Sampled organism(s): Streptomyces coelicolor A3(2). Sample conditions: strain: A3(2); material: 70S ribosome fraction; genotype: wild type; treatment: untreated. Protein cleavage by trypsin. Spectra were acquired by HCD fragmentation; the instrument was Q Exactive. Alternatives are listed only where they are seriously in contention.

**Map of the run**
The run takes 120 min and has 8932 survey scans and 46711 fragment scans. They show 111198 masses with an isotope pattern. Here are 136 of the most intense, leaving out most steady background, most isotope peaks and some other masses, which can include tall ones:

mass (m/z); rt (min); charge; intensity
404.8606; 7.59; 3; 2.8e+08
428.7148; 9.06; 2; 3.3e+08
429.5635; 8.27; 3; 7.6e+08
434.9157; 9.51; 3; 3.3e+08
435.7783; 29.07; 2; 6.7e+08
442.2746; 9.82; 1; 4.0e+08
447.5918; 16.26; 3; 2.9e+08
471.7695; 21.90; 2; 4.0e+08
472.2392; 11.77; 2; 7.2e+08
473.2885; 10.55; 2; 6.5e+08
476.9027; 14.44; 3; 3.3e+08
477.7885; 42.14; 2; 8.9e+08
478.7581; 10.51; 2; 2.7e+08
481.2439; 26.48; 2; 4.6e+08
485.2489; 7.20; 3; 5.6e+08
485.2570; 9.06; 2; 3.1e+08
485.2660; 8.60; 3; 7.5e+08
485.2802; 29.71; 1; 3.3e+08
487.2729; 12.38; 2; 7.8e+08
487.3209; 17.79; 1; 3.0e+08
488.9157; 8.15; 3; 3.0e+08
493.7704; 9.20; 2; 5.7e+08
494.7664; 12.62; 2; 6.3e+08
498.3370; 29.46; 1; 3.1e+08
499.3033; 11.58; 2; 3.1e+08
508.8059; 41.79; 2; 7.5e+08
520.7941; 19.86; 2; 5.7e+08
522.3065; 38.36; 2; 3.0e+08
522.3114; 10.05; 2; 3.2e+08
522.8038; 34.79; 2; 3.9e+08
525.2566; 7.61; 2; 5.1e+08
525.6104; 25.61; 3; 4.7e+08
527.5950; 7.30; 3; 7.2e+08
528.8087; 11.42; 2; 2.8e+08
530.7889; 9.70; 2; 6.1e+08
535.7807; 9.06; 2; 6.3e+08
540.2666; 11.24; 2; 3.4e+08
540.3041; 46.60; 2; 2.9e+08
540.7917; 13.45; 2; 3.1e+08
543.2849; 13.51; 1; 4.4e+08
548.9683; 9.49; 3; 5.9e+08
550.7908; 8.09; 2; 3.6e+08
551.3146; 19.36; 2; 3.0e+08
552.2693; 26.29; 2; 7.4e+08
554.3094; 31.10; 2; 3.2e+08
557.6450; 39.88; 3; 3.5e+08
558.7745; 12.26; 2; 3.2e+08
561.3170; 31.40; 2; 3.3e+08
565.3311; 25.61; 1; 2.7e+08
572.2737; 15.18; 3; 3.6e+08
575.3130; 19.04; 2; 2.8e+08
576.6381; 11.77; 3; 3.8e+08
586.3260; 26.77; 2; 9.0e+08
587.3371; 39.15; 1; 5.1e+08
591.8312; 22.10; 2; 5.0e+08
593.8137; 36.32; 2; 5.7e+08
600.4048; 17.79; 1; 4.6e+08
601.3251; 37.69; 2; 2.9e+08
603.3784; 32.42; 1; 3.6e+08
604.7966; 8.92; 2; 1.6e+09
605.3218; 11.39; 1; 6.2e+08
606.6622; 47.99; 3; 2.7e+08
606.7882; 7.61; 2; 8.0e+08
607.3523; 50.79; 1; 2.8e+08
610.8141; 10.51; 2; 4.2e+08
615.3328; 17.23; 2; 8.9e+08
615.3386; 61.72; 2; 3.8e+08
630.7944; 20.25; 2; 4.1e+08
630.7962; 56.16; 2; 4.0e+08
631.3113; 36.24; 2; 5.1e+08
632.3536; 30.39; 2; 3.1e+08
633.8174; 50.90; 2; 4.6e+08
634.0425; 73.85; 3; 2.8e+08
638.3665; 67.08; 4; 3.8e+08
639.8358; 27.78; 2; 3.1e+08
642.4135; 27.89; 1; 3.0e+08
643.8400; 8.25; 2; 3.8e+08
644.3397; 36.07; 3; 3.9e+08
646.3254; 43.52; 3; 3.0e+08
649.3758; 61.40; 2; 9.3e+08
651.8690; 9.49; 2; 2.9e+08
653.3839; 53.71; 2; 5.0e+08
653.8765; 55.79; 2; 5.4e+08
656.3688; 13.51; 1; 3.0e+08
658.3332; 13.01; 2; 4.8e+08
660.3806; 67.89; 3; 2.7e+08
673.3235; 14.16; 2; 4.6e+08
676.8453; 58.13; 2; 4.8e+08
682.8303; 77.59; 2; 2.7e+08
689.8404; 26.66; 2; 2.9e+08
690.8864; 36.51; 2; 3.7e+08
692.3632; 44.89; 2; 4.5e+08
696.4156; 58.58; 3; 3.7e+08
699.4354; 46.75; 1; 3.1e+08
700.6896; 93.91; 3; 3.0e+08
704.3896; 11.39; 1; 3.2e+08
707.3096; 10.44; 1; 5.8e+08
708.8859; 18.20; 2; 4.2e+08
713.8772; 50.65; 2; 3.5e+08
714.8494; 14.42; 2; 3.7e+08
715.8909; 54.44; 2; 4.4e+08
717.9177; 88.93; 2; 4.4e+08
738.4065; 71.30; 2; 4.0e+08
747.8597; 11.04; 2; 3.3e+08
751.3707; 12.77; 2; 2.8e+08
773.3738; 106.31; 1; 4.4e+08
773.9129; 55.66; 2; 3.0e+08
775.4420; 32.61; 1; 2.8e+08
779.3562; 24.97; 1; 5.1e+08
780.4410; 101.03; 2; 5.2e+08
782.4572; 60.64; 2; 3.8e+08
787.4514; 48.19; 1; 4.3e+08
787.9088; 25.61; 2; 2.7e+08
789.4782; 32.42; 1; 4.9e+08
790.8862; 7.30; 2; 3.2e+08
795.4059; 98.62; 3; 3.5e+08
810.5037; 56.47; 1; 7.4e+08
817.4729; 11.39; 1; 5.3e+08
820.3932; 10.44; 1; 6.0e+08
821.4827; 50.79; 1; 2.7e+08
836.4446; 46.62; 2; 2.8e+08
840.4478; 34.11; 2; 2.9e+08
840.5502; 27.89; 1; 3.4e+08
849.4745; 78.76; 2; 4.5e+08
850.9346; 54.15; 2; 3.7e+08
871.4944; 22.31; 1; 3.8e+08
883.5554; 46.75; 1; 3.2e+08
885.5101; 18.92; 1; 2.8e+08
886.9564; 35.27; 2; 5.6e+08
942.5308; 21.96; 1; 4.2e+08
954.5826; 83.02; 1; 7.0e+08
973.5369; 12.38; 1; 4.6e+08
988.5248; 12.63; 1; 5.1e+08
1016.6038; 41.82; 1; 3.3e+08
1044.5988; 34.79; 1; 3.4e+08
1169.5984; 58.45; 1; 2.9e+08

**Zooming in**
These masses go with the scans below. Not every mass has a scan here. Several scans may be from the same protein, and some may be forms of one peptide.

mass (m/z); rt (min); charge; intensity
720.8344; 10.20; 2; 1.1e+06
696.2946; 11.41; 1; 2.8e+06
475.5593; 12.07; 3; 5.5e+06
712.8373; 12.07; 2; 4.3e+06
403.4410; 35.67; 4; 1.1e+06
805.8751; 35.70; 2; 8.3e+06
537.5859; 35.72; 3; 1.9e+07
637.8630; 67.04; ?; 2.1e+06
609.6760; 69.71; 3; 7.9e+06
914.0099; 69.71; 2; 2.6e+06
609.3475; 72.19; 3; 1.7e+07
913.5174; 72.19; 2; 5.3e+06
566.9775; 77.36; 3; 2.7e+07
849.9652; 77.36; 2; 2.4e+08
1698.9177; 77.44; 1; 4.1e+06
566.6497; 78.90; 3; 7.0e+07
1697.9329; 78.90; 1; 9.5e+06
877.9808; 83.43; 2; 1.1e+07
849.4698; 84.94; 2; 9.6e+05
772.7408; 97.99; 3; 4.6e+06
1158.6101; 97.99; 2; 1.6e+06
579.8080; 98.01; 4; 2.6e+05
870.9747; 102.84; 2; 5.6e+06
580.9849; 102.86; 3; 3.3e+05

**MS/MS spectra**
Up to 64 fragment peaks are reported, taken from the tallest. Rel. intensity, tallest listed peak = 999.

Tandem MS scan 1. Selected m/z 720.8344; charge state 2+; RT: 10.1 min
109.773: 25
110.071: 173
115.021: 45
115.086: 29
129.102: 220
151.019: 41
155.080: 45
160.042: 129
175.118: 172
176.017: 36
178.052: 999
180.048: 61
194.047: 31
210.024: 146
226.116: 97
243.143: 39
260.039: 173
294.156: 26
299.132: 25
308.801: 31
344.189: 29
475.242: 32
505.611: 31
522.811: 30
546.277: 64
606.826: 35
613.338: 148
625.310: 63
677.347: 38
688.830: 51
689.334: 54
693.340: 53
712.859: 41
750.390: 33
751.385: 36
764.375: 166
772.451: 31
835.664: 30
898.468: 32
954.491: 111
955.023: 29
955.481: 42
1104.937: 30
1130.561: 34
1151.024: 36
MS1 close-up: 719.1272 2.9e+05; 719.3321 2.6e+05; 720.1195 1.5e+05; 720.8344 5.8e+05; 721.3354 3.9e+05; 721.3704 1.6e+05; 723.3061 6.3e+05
Sequences that fit: {"M(+15.99)AESNKAFAHYR": "90%"}
Assigned peaks: 175.118: y1, 475.242: y3, 546.277: y4, 693.340: y5, 764.375: y6, 155.080: b2-CH4SO, 688.830: prec-CH4SO(2+), 110.071: Imm-H, 689.334: prec-CH4SO(2+)+i

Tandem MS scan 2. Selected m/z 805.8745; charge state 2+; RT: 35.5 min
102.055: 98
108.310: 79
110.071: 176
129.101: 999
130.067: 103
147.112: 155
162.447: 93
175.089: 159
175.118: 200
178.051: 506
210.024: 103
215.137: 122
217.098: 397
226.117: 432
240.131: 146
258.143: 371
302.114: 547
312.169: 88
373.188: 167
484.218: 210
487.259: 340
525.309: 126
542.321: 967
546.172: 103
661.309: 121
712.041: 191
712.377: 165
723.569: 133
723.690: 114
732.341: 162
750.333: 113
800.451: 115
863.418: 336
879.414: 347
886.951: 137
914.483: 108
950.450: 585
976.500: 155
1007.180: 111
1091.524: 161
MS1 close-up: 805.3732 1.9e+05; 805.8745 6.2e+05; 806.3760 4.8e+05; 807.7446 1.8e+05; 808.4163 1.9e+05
Sequences that fit: {"MAESNKAFAHYRW": "90%"}
Assigned peaks: 661.309: b6, 732.341: b7, 879.414: b8, 950.450: b9, 175.089: a2, 102.055: Imm-E, 110.071: Imm-H

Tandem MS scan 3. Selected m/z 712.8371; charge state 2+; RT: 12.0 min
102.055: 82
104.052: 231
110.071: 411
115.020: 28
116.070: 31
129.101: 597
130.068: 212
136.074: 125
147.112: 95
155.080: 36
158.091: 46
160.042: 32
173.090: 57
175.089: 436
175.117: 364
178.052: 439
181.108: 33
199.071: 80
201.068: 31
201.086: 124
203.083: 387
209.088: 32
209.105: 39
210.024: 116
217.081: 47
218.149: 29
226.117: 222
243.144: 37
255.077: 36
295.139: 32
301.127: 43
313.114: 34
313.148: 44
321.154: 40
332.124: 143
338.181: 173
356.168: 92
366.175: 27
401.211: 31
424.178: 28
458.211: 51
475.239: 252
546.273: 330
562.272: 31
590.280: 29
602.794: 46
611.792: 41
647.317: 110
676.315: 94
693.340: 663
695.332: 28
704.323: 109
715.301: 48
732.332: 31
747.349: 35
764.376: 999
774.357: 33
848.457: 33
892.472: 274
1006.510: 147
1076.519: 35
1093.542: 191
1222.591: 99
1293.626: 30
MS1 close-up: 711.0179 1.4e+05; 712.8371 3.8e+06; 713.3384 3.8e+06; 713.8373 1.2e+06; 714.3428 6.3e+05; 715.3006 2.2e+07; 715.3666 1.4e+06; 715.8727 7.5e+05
Relative to scan 1, this peptide measures about 15.99 Da lighter. Recurring here: scan 1's y1, y3, y4, y5 and y6.
Sequences that fit: {"MAESNKAFAHYR": "99%"}
Assigned peaks: 175.117: y1, 338.181: y2, 475.239: y3, 546.273: y4, 693.340: y5, 764.376: y6, 892.472: y7, 1006.510: y8, 1093.542: y9, 1222.591: y10, 611.792: y10(2+), 1293.626: y11, 647.317: y11(2+), 203.083: b2, 332.124: b3, 732.332: b7, 158.091: y1-NH3, 321.154: y2-NH3, 458.211: y3-NH3, 676.315: y5-NH3, 747.349: y6-NH3, 1076.519: y9-NH3, 602.794: y10-H2O(2+), 715.301: b7-NH3, 175.089: a2, 704.323: prec-NH3(2+), 173.090: AE-CO internal, 199.071: ES-H2O internal, 201.086: AE internal, 217.081: ES internal, 243.144: NK internal, 301.127: HY internal, 356.168: FAH internal, 401.211: SNKA internal, 102.055: Imm-E, 104.052: Imm-M, 110.071: Imm-H, 136.074: Imm-Y

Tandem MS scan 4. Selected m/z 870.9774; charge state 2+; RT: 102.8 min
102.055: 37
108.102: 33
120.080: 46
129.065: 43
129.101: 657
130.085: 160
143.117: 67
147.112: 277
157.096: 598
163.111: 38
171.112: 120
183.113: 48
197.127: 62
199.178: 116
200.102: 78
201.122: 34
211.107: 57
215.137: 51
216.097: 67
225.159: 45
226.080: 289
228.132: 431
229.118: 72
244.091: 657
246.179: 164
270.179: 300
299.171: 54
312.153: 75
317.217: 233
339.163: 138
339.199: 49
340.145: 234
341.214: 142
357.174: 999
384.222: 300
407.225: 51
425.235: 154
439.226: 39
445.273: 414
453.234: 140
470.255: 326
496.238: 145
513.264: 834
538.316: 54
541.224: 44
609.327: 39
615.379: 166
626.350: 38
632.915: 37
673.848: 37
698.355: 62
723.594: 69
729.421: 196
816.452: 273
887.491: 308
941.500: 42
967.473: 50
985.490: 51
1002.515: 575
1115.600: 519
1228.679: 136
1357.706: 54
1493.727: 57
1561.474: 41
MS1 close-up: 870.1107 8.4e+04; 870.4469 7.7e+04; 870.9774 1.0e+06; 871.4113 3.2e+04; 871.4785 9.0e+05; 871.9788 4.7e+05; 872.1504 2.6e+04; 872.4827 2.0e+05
Sequences that fit: {"(+43.01)-LLNELLDASNGLGAAVK": "85%", "anything else": "15%"}
Assigned peaks: 147.112: y1, 246.179: y2, 317.217: y3, 445.273: y5, 615.379: y7, 729.421: y8, 816.452: y9, 887.491: y10, 1002.515: y11, 1115.600: y12, 1228.679: y13, 157.096: b1, 270.179: b2, 384.222: b3, 513.264: b4, 626.350: b5, 130.085: y1-NH3, 985.490: y11-NH3, 496.238: b4-NH3, 609.327: b5-NH3, 129.101: a1, 129.065: GA internal, 143.117: GL-CO internal, 171.112: GL internal, 200.102: GAA internal, 201.122: LD-CO internal, 216.097: NE-CO internal, 226.080: NE-H2O internal, 228.132: LN internal, 229.118: LD internal, 244.091: NE internal, 299.171: GLGA internal, 339.163: LNE-H2O internal, 357.174: LNE internal, 470.255: LNEL internal, 102.055: Imm-E

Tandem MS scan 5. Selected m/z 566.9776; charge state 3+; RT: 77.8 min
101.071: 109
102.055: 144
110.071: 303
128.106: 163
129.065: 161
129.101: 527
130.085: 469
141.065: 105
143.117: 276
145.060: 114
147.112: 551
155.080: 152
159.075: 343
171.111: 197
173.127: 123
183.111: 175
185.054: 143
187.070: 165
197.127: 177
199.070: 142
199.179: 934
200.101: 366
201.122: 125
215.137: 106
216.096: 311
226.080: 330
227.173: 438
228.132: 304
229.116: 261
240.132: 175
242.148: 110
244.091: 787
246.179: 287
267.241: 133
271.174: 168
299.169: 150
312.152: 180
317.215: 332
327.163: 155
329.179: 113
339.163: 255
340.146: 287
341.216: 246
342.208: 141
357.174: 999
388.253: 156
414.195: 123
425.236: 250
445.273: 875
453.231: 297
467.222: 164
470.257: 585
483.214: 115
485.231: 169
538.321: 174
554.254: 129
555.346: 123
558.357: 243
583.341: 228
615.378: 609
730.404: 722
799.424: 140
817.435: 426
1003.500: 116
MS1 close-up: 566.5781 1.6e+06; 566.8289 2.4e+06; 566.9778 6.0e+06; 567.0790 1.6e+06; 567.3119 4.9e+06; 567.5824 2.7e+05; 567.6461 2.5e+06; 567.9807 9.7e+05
Relative to scan 4, this peptide measures about 42.03 Da lighter. The peaks in common include that scan's y1, y2, y3, y5 and y7.
Sequences that fit: {"LLNELLDASN(+0.98)GLGAAVK": "99%"}
Assigned peaks: 147.112: y1, 246.179: y2, 317.215: y3, 388.253: y4, 445.273: y5, 558.357: y6, 615.378: y7, 730.404: y8, 817.435: y9, 1003.500: y11, 227.173: b2, 341.216: b3, 470.257: b4, 583.341: b5, 129.101: y1-H2O, 130.085: y1-NH3, 799.424: y9-H2O, 453.231: b4-NH3, 199.179: a2, 555.346: a5, 101.071: GA-CO internal, 129.065: GA internal, 141.065: AS-H2O internal, 143.117: GL-CO internal, 159.075: AS internal, 171.111: GL internal, 187.070: DA internal, 200.101: GAA internal, 201.122: LD-CO internal, 216.096: NE-CO internal, 226.080: NE-H2O internal, 228.132: LN internal, 229.116: LD internal, 242.148: LGA internal, 244.091: NE internal, 299.169: GLGA internal, 339.163: LNE-H2O internal, 357.174: LNE internal, 102.055: Imm-E

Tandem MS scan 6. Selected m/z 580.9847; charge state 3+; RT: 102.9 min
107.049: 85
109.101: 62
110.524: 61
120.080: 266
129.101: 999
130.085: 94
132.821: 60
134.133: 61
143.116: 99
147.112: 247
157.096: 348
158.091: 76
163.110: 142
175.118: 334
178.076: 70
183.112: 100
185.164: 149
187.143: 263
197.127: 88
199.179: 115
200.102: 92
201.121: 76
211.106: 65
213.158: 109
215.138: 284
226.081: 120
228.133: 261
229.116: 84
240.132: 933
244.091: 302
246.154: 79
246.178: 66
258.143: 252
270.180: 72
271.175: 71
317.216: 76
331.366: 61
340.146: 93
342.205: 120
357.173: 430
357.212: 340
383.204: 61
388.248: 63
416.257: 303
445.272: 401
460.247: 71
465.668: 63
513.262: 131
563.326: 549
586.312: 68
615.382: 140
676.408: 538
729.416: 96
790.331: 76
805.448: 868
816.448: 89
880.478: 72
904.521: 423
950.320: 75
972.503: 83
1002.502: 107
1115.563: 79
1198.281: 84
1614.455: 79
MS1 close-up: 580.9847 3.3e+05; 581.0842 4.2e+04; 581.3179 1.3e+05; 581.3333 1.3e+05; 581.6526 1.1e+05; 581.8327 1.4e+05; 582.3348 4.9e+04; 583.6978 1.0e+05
The same neutral mass as scan 4, at another charge and at about the same time. Shared peaks include that scan's y1, y2, y3, y5, y7, y8, y9 and y11.
Sequences that fit: {"(+43.01)-LLNELLDASNGLGAAVK": "90%"}
Assigned peaks: 147.112: y1, 246.178: y2, 317.216: y3, 388.248: y4, 445.272: y5, 615.382: y7, 729.416: y8, 816.448: y9, 1002.502: y11, 157.096: b1, 270.180: b2, 513.262: b4, 130.085: y1-NH3, 271.175: y6-NH3(2+), 129.101: a1, 200.102: GAA internal, 228.133: GLG internal, 357.173: LNE internal

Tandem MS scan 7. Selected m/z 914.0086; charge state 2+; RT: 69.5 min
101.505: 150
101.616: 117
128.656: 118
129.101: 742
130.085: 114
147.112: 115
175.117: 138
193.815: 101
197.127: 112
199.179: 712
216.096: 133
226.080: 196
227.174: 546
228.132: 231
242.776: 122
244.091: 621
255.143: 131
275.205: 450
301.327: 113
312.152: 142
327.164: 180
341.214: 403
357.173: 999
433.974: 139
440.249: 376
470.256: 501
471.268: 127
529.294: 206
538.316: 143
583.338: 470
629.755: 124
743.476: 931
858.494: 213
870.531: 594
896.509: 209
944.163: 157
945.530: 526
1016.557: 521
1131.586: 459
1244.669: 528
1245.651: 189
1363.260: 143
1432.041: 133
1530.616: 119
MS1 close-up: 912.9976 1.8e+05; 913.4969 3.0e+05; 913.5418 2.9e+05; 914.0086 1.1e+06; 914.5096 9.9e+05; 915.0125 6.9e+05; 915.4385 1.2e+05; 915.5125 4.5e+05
Compared with scan 5, this peptide measures about 128.09 Da heavier. Shared peaks include scan 5's b2, b3, b4, b5 and y1. Moved by the same mass: scan 5's y7 to 743.476 (y8 here), y8 to 858.494 (y9 here), y9 to 945.530 (y10 here), y11 to 1131.586 (y12 here).
Sequences that fit: {"LLNELLDASN(+0.98)GLGAAVKK": "98%"}
Assigned peaks: 147.112: y1, 275.205: y2, 743.476: y8, 858.494: y9, 945.530: y10, 1016.557: y11, 1131.586: y12, 1244.669: y13, 227.174: b2, 341.214: b3, 470.256: b4, 583.338: b5, 129.101: y1-H2O, 130.085: y1-NH3, 199.179: a2, 216.096: NE-CO internal, 226.080: NE-H2O internal, 228.132: LN internal, 244.091: NE internal, 357.173: LNE internal

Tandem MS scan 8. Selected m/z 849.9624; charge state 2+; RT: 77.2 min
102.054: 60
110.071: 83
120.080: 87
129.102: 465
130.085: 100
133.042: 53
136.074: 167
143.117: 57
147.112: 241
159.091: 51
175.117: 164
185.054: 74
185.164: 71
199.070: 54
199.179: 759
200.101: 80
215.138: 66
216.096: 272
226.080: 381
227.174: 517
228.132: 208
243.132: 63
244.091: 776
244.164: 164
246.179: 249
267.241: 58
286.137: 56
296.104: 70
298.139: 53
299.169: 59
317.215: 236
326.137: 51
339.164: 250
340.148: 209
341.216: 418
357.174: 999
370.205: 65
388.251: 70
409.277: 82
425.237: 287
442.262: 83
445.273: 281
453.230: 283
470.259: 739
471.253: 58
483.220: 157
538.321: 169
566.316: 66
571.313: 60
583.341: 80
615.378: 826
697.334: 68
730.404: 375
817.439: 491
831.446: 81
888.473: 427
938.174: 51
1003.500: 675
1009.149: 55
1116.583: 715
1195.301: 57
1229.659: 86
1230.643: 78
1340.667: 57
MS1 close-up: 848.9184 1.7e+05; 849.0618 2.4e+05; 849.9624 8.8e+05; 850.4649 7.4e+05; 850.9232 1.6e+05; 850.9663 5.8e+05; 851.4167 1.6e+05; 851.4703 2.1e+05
The same neutral mass as scan 5, at another charge. Shared peaks include scan 5's y2, y3, y4, y5, y7, y8, y9 and y11.
Sequences that fit: {"LLNELLDASN(+0.98)GLGAAVK": "99%"}
Assigned peaks: 147.112: y1, 246.179: y2, 317.215: y3, 388.251: y4, 445.273: y5, 615.378: y7, 730.404: y8, 817.439: y9, 888.473: y10, 1003.500: y11, 1116.583: y12, 1229.659: y13, 227.174: b2, 341.216: b3, 470.259: b4, 583.341: b5, 129.102: y1-H2O, 130.085: y1-NH3, 453.230: b4-NH3, 566.316: b5-NH3, 199.179: a2, 442.262: a4, 200.101: GAA internal, 215.138: EL-CO internal, 216.096: NE-CO internal, 226.080: NE-H2O internal, 228.132: LN internal, 243.132: EL internal, 244.091: NE internal, 286.137: N(+0.98)GL internal, 299.169: GLGA internal, 339.164: LNE-H2O internal, 357.174: LNE internal, 102.054: Imm-E

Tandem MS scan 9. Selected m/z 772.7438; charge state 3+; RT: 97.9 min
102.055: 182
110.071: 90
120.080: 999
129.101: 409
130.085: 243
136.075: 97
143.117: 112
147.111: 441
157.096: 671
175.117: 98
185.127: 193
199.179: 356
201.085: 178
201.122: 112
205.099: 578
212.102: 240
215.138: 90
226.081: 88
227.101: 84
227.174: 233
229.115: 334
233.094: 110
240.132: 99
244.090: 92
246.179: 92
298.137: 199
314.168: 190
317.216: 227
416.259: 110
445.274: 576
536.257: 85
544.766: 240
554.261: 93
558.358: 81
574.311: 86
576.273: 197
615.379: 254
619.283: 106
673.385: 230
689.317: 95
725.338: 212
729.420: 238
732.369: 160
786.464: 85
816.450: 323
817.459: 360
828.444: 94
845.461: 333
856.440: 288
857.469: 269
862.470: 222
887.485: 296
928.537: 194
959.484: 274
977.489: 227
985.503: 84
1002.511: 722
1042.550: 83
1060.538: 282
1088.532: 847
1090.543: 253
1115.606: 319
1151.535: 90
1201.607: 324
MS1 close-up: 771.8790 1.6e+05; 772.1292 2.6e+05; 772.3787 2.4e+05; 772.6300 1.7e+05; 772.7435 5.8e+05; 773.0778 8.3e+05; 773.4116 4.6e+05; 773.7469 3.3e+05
Relative to scan 4, this peptide measures about 575.27 Da heavier. Recurring here: that scan's y3, y5, y7, y8, y9, y10, y11 and y12. Moved by the same mass: that scan's b1 to 732.369 (b6 here), b2 to 845.461 (b7 here), b3 to 959.484 (b8 here), b4 to 1088.532 (b9 here), b5 to 1201.607 (b10 here).
Sequences that fit: {"TMTERLLNELLDASNGLGAAVK": "99%"}
Assigned peaks: 147.111: y1, 246.179: y2, 317.216: y3, 445.274: y5, 558.358: y6, 615.379: y7, 729.420: y8, 816.450: y9, 887.485: y10, 1002.511: y11, 1115.606: y12, 1042.550: y20(2+), 233.094: b2, 619.283: b5, 732.369: b6, 845.461: b7, 959.484: b8, 1088.532: b9, 544.766: b9(2+), 1201.607: b10, 129.101: y1-H2O, 130.085: y1-NH3, 985.503: y11-NH3, 536.257: b9-NH3(2+), 205.099: a2, 817.459: a7, 1060.538: a9, 199.179: LL-CO internal, 201.122: LD-CO internal, 226.081: NE-H2O internal, 227.174: LL internal, 229.115: LD internal, 244.090: NE internal, 102.055: Imm-E

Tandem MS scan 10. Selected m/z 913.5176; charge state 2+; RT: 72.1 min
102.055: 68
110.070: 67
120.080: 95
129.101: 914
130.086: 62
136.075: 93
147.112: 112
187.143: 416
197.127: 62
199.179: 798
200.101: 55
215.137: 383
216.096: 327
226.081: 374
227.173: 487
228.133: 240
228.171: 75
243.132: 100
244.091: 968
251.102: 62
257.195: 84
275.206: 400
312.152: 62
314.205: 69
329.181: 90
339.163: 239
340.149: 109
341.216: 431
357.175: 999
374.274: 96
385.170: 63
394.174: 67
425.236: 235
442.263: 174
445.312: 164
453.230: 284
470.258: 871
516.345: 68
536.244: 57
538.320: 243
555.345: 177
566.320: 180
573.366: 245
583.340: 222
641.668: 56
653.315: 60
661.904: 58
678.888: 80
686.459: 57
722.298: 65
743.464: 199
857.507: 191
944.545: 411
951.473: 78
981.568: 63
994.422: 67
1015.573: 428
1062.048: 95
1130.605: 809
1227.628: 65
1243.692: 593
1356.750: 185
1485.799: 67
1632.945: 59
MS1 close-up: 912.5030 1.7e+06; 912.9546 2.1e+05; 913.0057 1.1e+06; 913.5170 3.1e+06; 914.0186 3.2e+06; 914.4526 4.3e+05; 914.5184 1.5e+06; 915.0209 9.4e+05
Compared with scan 7, the neutral mass is about 0.98 Da lighter. Shared peaks include that scan's b2, b3, b4, b5, y1, y2 and y8. Moved by the same mass: scan 7's y9 to 857.507, y10 to 944.545, y11 to 1015.573, y12 to 1130.605, y13 to 1243.692.
Sequences that fit: {"LLNELLDASNGLGAAVKK": "99%"}
Assigned peaks: 147.112: y1, 275.206: y2, 374.274: y3, 445.312: y4, 516.345: y5, 573.366: y6, 743.464: y8, 857.507: y9, 944.545: y10, 1015.573: y11, 1130.605: y12, 1243.692: y13, 678.888: y14(2+), 1485.799: y15, 227.173: b2, 341.216: b3, 470.258: b4, 583.340: b5, 129.101: y1-H2O, 130.086: y1-NH3, 257.195: y2-H2O, 453.230: b4-NH3, 566.320: b5-NH3, 199.179: a2, 442.263: a4, 555.345: a5, 200.101: GAA internal, 215.137: EL-CO internal, 216.096: NE-CO internal, 226.081: NE-H2O internal, 228.133: LN internal, 243.132: EL internal, 244.091: NE internal, 339.163: LNE-H2O internal, 357.175: LNE internal, 102.055: Imm-E

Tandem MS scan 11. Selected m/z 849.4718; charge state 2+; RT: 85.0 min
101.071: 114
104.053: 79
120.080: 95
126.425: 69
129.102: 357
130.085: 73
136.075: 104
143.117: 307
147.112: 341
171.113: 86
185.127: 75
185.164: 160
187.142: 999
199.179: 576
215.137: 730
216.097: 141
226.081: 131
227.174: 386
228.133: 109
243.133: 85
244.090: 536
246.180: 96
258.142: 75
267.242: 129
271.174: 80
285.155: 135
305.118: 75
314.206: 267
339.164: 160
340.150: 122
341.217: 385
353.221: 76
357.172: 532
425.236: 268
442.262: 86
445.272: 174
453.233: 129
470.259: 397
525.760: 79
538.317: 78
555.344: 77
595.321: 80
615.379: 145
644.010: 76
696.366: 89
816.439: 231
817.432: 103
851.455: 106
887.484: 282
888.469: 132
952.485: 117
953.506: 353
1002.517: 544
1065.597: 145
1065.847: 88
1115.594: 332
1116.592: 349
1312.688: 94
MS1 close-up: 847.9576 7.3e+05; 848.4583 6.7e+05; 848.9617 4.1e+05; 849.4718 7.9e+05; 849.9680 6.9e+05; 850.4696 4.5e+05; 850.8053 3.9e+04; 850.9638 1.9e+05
Against scan 8, the neutral mass is about 0.98 Da lighter. The peaks in common include scan 8's b2, b3, b4, y1, y2, y5 and y7. Moved by the same mass: scan 8's y10 to 887.484, y11 to 1002.517, y12 to 1115.594.
Sequences that fit: {"LLNELLDASNGLGAAVK": "99%"}
Assigned peaks: 147.112: y1, 246.180: y2, 445.272: y5, 615.379: y7, 887.484: y10, 1002.517: y11, 1115.594: y12, 227.174: b2, 341.217: b3, 470.259: b4, 129.102: y1-H2O, 130.085: y1-NH3, 453.233: b4-NH3, 952.485: b9-NH3, 199.179: a2, 442.262: a4, 228.133: GLG internal, 285.155: NGL internal, 339.164: LNE-H2O internal, 357.172: LNE internal, 1116.592: y12+i

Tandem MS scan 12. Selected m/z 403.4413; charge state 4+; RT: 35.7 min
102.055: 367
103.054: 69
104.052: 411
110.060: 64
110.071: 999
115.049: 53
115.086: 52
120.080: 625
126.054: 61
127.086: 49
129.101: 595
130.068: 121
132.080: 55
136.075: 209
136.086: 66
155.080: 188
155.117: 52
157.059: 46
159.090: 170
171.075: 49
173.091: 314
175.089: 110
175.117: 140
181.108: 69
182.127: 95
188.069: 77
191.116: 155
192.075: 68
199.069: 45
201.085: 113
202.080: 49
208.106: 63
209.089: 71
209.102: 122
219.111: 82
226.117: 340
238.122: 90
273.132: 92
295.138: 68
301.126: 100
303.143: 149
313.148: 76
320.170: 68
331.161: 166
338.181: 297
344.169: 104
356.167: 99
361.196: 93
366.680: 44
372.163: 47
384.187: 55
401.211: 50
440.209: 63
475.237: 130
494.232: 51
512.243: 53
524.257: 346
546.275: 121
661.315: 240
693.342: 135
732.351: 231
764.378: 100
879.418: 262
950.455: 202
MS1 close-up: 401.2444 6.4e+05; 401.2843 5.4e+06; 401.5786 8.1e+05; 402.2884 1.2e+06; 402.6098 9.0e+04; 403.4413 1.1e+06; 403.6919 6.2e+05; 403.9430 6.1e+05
Compared with scan 3, the neutral mass is about 186.08 Da heavier. Shifted by that mass: scan 3's y1 to 361.196 (y2 here), y2 to 524.257 (y3 here), y3 to 661.315 (y4 here), y4 to 732.351 (y5 here), y5 to 879.418 (y6 here).
Sequences that fit: {"MAESNKAFAHYRW": "90%"}
Assigned peaks: 361.196: y2, 524.257: y3, 661.315: y4, 331.161: y4(2+), 732.351: y5, 366.680: y5(2+), 879.418: y6, 950.455: y7, 440.209: b8(2+), 344.169: y2-NH3, 175.089: a2, 173.091: AE-CO internal, 181.108: AH-CO internal, 191.116: AF-CO internal, 201.085: AE internal, 202.080: SN internal, 209.102: AH internal, 219.111: AF internal, 273.132: HY-CO internal, 301.126: HY internal, 320.170: YR internal, 356.167: FAH internal, 372.163: AHY internal, 401.211: SNKA internal, 102.055: Imm-E, 104.052: Imm-M, 110.071: Imm-H, 120.080: Imm-F, 136.075: Imm-Y, 159.090: Imm-W

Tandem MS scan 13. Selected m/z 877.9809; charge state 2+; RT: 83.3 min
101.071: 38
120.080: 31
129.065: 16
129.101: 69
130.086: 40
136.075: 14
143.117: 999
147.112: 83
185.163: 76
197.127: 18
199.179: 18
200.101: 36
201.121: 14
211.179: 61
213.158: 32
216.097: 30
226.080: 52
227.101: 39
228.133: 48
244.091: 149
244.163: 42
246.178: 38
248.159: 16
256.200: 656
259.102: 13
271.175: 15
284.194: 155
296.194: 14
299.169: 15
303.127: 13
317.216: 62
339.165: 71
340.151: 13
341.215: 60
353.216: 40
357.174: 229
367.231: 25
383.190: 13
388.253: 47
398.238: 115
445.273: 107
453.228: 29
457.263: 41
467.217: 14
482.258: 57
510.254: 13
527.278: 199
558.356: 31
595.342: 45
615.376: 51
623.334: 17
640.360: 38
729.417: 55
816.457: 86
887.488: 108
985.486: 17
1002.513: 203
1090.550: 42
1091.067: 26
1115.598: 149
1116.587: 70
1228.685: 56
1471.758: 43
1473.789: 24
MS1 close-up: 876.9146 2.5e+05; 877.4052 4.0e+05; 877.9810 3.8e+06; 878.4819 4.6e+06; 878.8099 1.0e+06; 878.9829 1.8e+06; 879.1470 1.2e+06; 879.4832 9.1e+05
Against scan 11, the neutral mass is about 57.02 Da heavier. The peaks in common include that scan's y1, y2, y5, y7, y10, y11 and y12. Shifted by that mass: scan 11's b2 to 284.194, b3 to 398.238, b4 to 527.278.
Sequences that fit: {"(+57.02)-LLNELLDASNGLGAAVK": "60%", "anything else": "40%"}
Assigned peaks: 147.112: y1, 246.178: y2, 317.216: y3, 388.253: y4, 445.273: y5, 558.356: y6, 615.376: y7, 729.417: y8, 816.457: y9, 887.488: y10, 1002.513: y11, 1115.598: y12, 1228.685: y13, 1471.758: y15, 284.194: b2, 398.238: b3, 527.278: b4, 640.360: b5, 129.101: y1-H2O, 130.086: y1-NH3, 985.486: y11-NH3, 510.254: b4-NH3, 623.334: b5-NH3, 143.117: a1, 256.200: a2, 101.071: GA-CO internal, 129.065: GA internal, 200.101: GAA internal, 216.097: NE-CO internal, 226.080: NE-H2O internal, 228.133: LN internal, 244.091: NE internal, 259.102: SNG internal, 299.169: GLGA internal, 339.165: LNE-H2O internal, 357.174: LNE internal

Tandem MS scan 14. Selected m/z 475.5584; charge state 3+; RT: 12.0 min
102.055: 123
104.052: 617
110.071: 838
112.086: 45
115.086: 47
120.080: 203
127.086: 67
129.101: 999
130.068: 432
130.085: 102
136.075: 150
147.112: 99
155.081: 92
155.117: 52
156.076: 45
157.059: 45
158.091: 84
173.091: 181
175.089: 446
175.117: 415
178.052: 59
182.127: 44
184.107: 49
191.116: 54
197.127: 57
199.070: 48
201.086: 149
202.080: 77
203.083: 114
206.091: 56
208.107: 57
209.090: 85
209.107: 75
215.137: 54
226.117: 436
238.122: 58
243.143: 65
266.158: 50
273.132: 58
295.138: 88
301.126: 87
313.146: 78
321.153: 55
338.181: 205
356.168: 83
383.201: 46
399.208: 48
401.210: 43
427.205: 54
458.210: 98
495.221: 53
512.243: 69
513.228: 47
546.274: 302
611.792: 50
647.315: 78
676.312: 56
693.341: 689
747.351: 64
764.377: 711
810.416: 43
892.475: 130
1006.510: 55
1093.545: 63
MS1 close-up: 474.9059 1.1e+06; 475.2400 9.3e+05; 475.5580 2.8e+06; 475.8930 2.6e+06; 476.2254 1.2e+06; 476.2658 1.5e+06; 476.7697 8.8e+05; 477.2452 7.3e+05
The same neutral mass as scan 3, at another charge and at about the same time. Recurring here: that scan's y4, y5, y6, y7, y8, y9, y10(2+) and y11(2+).
Sequences that fit: {"MAESNKAFAHYR": "99%"}
Assigned peaks: 175.117: y1, 338.181: y2, 238.122: y3(2+), 546.274: y4, 693.341: y5, 764.377: y6, 892.475: y7, 1006.510: y8, 1093.545: y9, 611.792: y10(2+), 647.315: y11(2+), 203.083: b2, 158.091: y1-NH3, 321.153: y2-NH3, 458.210: y3-NH3, 676.312: y5-NH3, 747.351: y6-NH3, 175.089: a2, 173.091: AE-CO internal, 201.086: AE internal, 202.080: SN internal, 243.143: NK internal, 273.132: HY-CO internal, 301.126: HY internal, 356.168: FAH internal, 401.210: SNKA internal, 427.205: AFAH internal, 102.055: Imm-E, 104.052: Imm-M, 110.071: Imm-H, 112.086: Imm-R-NH3, 120.080: Imm-F, 136.075: Imm-Y

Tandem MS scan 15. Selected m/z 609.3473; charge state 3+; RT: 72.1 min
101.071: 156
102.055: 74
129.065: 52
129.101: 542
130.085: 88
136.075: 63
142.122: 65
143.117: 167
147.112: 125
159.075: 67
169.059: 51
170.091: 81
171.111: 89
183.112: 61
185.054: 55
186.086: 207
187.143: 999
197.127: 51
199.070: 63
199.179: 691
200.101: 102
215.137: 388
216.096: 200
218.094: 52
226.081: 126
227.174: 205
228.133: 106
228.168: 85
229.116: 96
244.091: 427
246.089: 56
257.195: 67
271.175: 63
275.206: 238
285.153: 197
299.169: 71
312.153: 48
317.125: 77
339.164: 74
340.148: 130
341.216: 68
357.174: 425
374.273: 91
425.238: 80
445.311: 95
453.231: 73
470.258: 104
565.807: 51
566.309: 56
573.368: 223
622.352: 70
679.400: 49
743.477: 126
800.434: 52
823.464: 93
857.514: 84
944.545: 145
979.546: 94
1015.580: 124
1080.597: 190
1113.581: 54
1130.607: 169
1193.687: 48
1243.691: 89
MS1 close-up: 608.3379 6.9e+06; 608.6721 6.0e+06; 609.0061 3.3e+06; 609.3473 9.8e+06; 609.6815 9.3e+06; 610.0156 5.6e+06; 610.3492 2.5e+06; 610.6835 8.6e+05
Same neutral mass as scan 10, at another charge and at about the same time. The peaks in common include scan 10's y4, y6, y8, y9, y10, y11, y12 and y13.
Sequences that fit: {"LLNELLDASNGLGAAVKK": "99%"}
Assigned peaks: 147.112: y1, 275.206: y2, 374.273: y3, 445.311: y4, 573.368: y6, 743.477: y8, 857.514: y9, 944.545: y10, 1015.580: y11, 1130.607: y12, 565.807: y12(2+), 1243.691: y13, 622.352: y13(2+), 800.434: y16(2+), 227.174: b2, 341.216: b3, 470.258: b4, 129.101: y1-H2O, 130.085: y1-NH3, 257.195: y2-H2O, 1113.581: y12-NH3, 453.231: b4-NH3, 566.309: b5-NH3, 679.400: b6-NH3, 199.179: a2, 200.101: GAA internal, 228.133: GLG internal, 285.153: NGL internal, 299.169: GLGA internal, 339.164: LNE-H2O internal, 357.174: LNE internal, 102.055: Imm-E
Further peaks fit a co-eluting peptide: TLVANMITGVTQGYVKK [z=3] - 215.137: b2, 823.464: y7, 979.546: y9, 1080.597: y10, 1193.687: y11

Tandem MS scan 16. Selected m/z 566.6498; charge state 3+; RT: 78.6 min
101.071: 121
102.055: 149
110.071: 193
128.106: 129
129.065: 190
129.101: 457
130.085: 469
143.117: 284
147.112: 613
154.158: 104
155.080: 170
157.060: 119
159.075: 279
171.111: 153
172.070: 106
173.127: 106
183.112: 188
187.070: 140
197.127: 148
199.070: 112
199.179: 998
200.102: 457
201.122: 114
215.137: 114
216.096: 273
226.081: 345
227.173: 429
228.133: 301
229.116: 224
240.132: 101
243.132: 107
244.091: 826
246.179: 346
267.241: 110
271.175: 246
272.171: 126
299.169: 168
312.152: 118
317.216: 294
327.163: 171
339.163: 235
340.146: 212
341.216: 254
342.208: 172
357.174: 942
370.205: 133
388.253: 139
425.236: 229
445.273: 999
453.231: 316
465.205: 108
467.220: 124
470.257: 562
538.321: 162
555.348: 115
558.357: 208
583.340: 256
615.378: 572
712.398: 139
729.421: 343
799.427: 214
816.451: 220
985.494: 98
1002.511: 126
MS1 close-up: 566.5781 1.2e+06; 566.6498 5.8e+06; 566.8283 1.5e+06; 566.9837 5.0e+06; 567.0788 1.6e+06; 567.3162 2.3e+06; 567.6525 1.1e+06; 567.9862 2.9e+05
The same neutral mass as scan 11, at another charge, but 6 min earlier. The peaks in common include that scan's b2, b3, b4, y1, y2, y5, y7 and y11.
Sequences that fit: {"LLNELLDASNGLGAAVK": "99%"}
Assigned peaks: 147.112: y1, 246.179: y2, 317.216: y3, 388.253: y4, 445.273: y5, 558.357: y6, 615.378: y7, 729.421: y8, 816.451: y9, 1002.511: y11, 227.173: b2, 341.216: b3, 470.257: b4, 583.340: b5, 129.101: y1-H2O, 130.085: y1-NH3, 712.398: y8-NH3, 799.427: y9-NH3, 985.494: y11-NH3, 453.231: b4-NH3, 199.179: a2, 555.348: a5, 101.071: GA-CO internal, 129.065: GA internal, 143.117: GL-CO internal, 159.075: AS internal, 171.111: GL internal, 172.070: NG internal, 187.070: DA internal, 200.102: GAA internal, 201.122: LD-CO internal, 215.137: EL-CO internal, 216.096: NE-CO internal, 226.081: NE-H2O internal, 228.133: LN internal, 229.116: LD internal, 243.132: EL internal, 244.091: NE internal, 299.169: GLGA internal, 339.163: LNE-H2O internal, 357.174: LNE internal, 102.055: Imm-E

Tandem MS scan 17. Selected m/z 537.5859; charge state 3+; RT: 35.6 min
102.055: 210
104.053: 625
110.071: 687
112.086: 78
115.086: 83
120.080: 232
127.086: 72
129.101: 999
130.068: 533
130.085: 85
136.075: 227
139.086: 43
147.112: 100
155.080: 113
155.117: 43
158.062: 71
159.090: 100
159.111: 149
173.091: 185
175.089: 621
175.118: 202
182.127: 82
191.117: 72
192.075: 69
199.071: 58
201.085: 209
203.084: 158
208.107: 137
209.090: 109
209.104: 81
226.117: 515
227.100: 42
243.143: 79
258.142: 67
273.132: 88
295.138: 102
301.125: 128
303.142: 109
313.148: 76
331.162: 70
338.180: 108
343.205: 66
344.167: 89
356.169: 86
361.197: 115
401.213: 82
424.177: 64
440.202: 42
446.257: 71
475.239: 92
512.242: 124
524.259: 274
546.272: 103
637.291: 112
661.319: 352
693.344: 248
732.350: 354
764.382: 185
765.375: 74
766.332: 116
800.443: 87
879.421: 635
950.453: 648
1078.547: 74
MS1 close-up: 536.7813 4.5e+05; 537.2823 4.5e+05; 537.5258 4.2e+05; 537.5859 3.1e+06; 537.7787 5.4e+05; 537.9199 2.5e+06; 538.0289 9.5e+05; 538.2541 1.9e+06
Same neutral mass as scan 12, at another charge and at about the same time. The peaks in common include that scan's b8(2+), y2, y3, y4, y4(2+), y5, y6 and y7.
Sequences that fit: {"MAESNKAFAHYRW": "99%"}
Assigned peaks: 361.197: y2, 524.259: y3, 661.319: y4, 331.162: y4(2+), 732.350: y5, 879.421: y6, 950.453: y7, 1078.547: y8, 203.084: b2, 440.202: b8(2+), 344.167: y2-NH3, 175.089: a2, 173.091: AE-CO internal, 201.085: AE internal, 243.143: NK internal, 273.132: HY-CO internal, 301.125: HY internal, 356.169: FAH internal, 401.213: SNKA internal, 102.055: Imm-E, 104.053: Imm-M, 110.071: Imm-H, 112.086: Imm-R-NH3, 120.080: Imm-F, 136.075: Imm-Y, 159.090: Imm-W

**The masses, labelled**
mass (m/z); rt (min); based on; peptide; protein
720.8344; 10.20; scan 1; M(+15.99)AESNKAFAHYR; rspG
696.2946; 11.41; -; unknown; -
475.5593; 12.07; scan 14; MAESNKAFAHYR; rspG
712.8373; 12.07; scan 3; MAESNKAFAHYR; rspG
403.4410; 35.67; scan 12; MAESNKAFAHYRW; rspG
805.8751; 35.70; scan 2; MAESNKAFAHYRW; rspG
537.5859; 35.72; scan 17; MAESNKAFAHYRW; rspG
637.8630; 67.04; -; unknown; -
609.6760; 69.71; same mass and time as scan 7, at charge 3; LLNELLDASN(+0.98)GLGAAVKK; rspG
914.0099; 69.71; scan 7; LLNELLDASN(+0.98)GLGAAVKK; rspG
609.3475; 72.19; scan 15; LLNELLDASNGLGAAVKK; rspG
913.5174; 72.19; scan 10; LLNELLDASNGLGAAVKK; rspG
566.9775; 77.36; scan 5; LLNELLDASN(+0.98)GLGAAVK; rspG
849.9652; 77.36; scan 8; LLNELLDASN(+0.98)GLGAAVK; rspG
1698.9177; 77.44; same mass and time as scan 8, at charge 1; LLNELLDASN(+0.98)GLGAAVK; rspG
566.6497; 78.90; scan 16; LLNELLDASNGLGAAVK; rspG
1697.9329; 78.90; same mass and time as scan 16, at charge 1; LLNELLDASNGLGAAVK; rspG
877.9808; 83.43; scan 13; (+57.02)-LLNELLDASNGLGAAVK (uncertain); rspG, if the peptide is right
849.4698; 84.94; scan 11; LLNELLDASNGLGAAVK; rspG
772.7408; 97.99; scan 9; TMTERLLNELLDASNGLGAAVK; rspG
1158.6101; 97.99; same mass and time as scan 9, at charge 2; TMTERLLNELLDASNGLGAAVK; rspG
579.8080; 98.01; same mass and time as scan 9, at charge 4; TMTERLLNELLDASNGLGAAVK; rspG
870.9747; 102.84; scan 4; (+43.01)-LLNELLDASNGLGAAVK; rspG
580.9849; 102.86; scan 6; (+43.01)-LLNELLDASNGLGAAVK; rspG

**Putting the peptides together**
- Scans 1, 2, 3, 4, 5, 6, 7, 8, 9, 10, 11, 12, 14, 15, 16 and 17: 5 peptides of Small ribosomal subunit protein uS7 (rspG, Q9L0K4). These scans cover residues 115-137 and 144-156 of its 156 residues. Scan 13 may belong here too.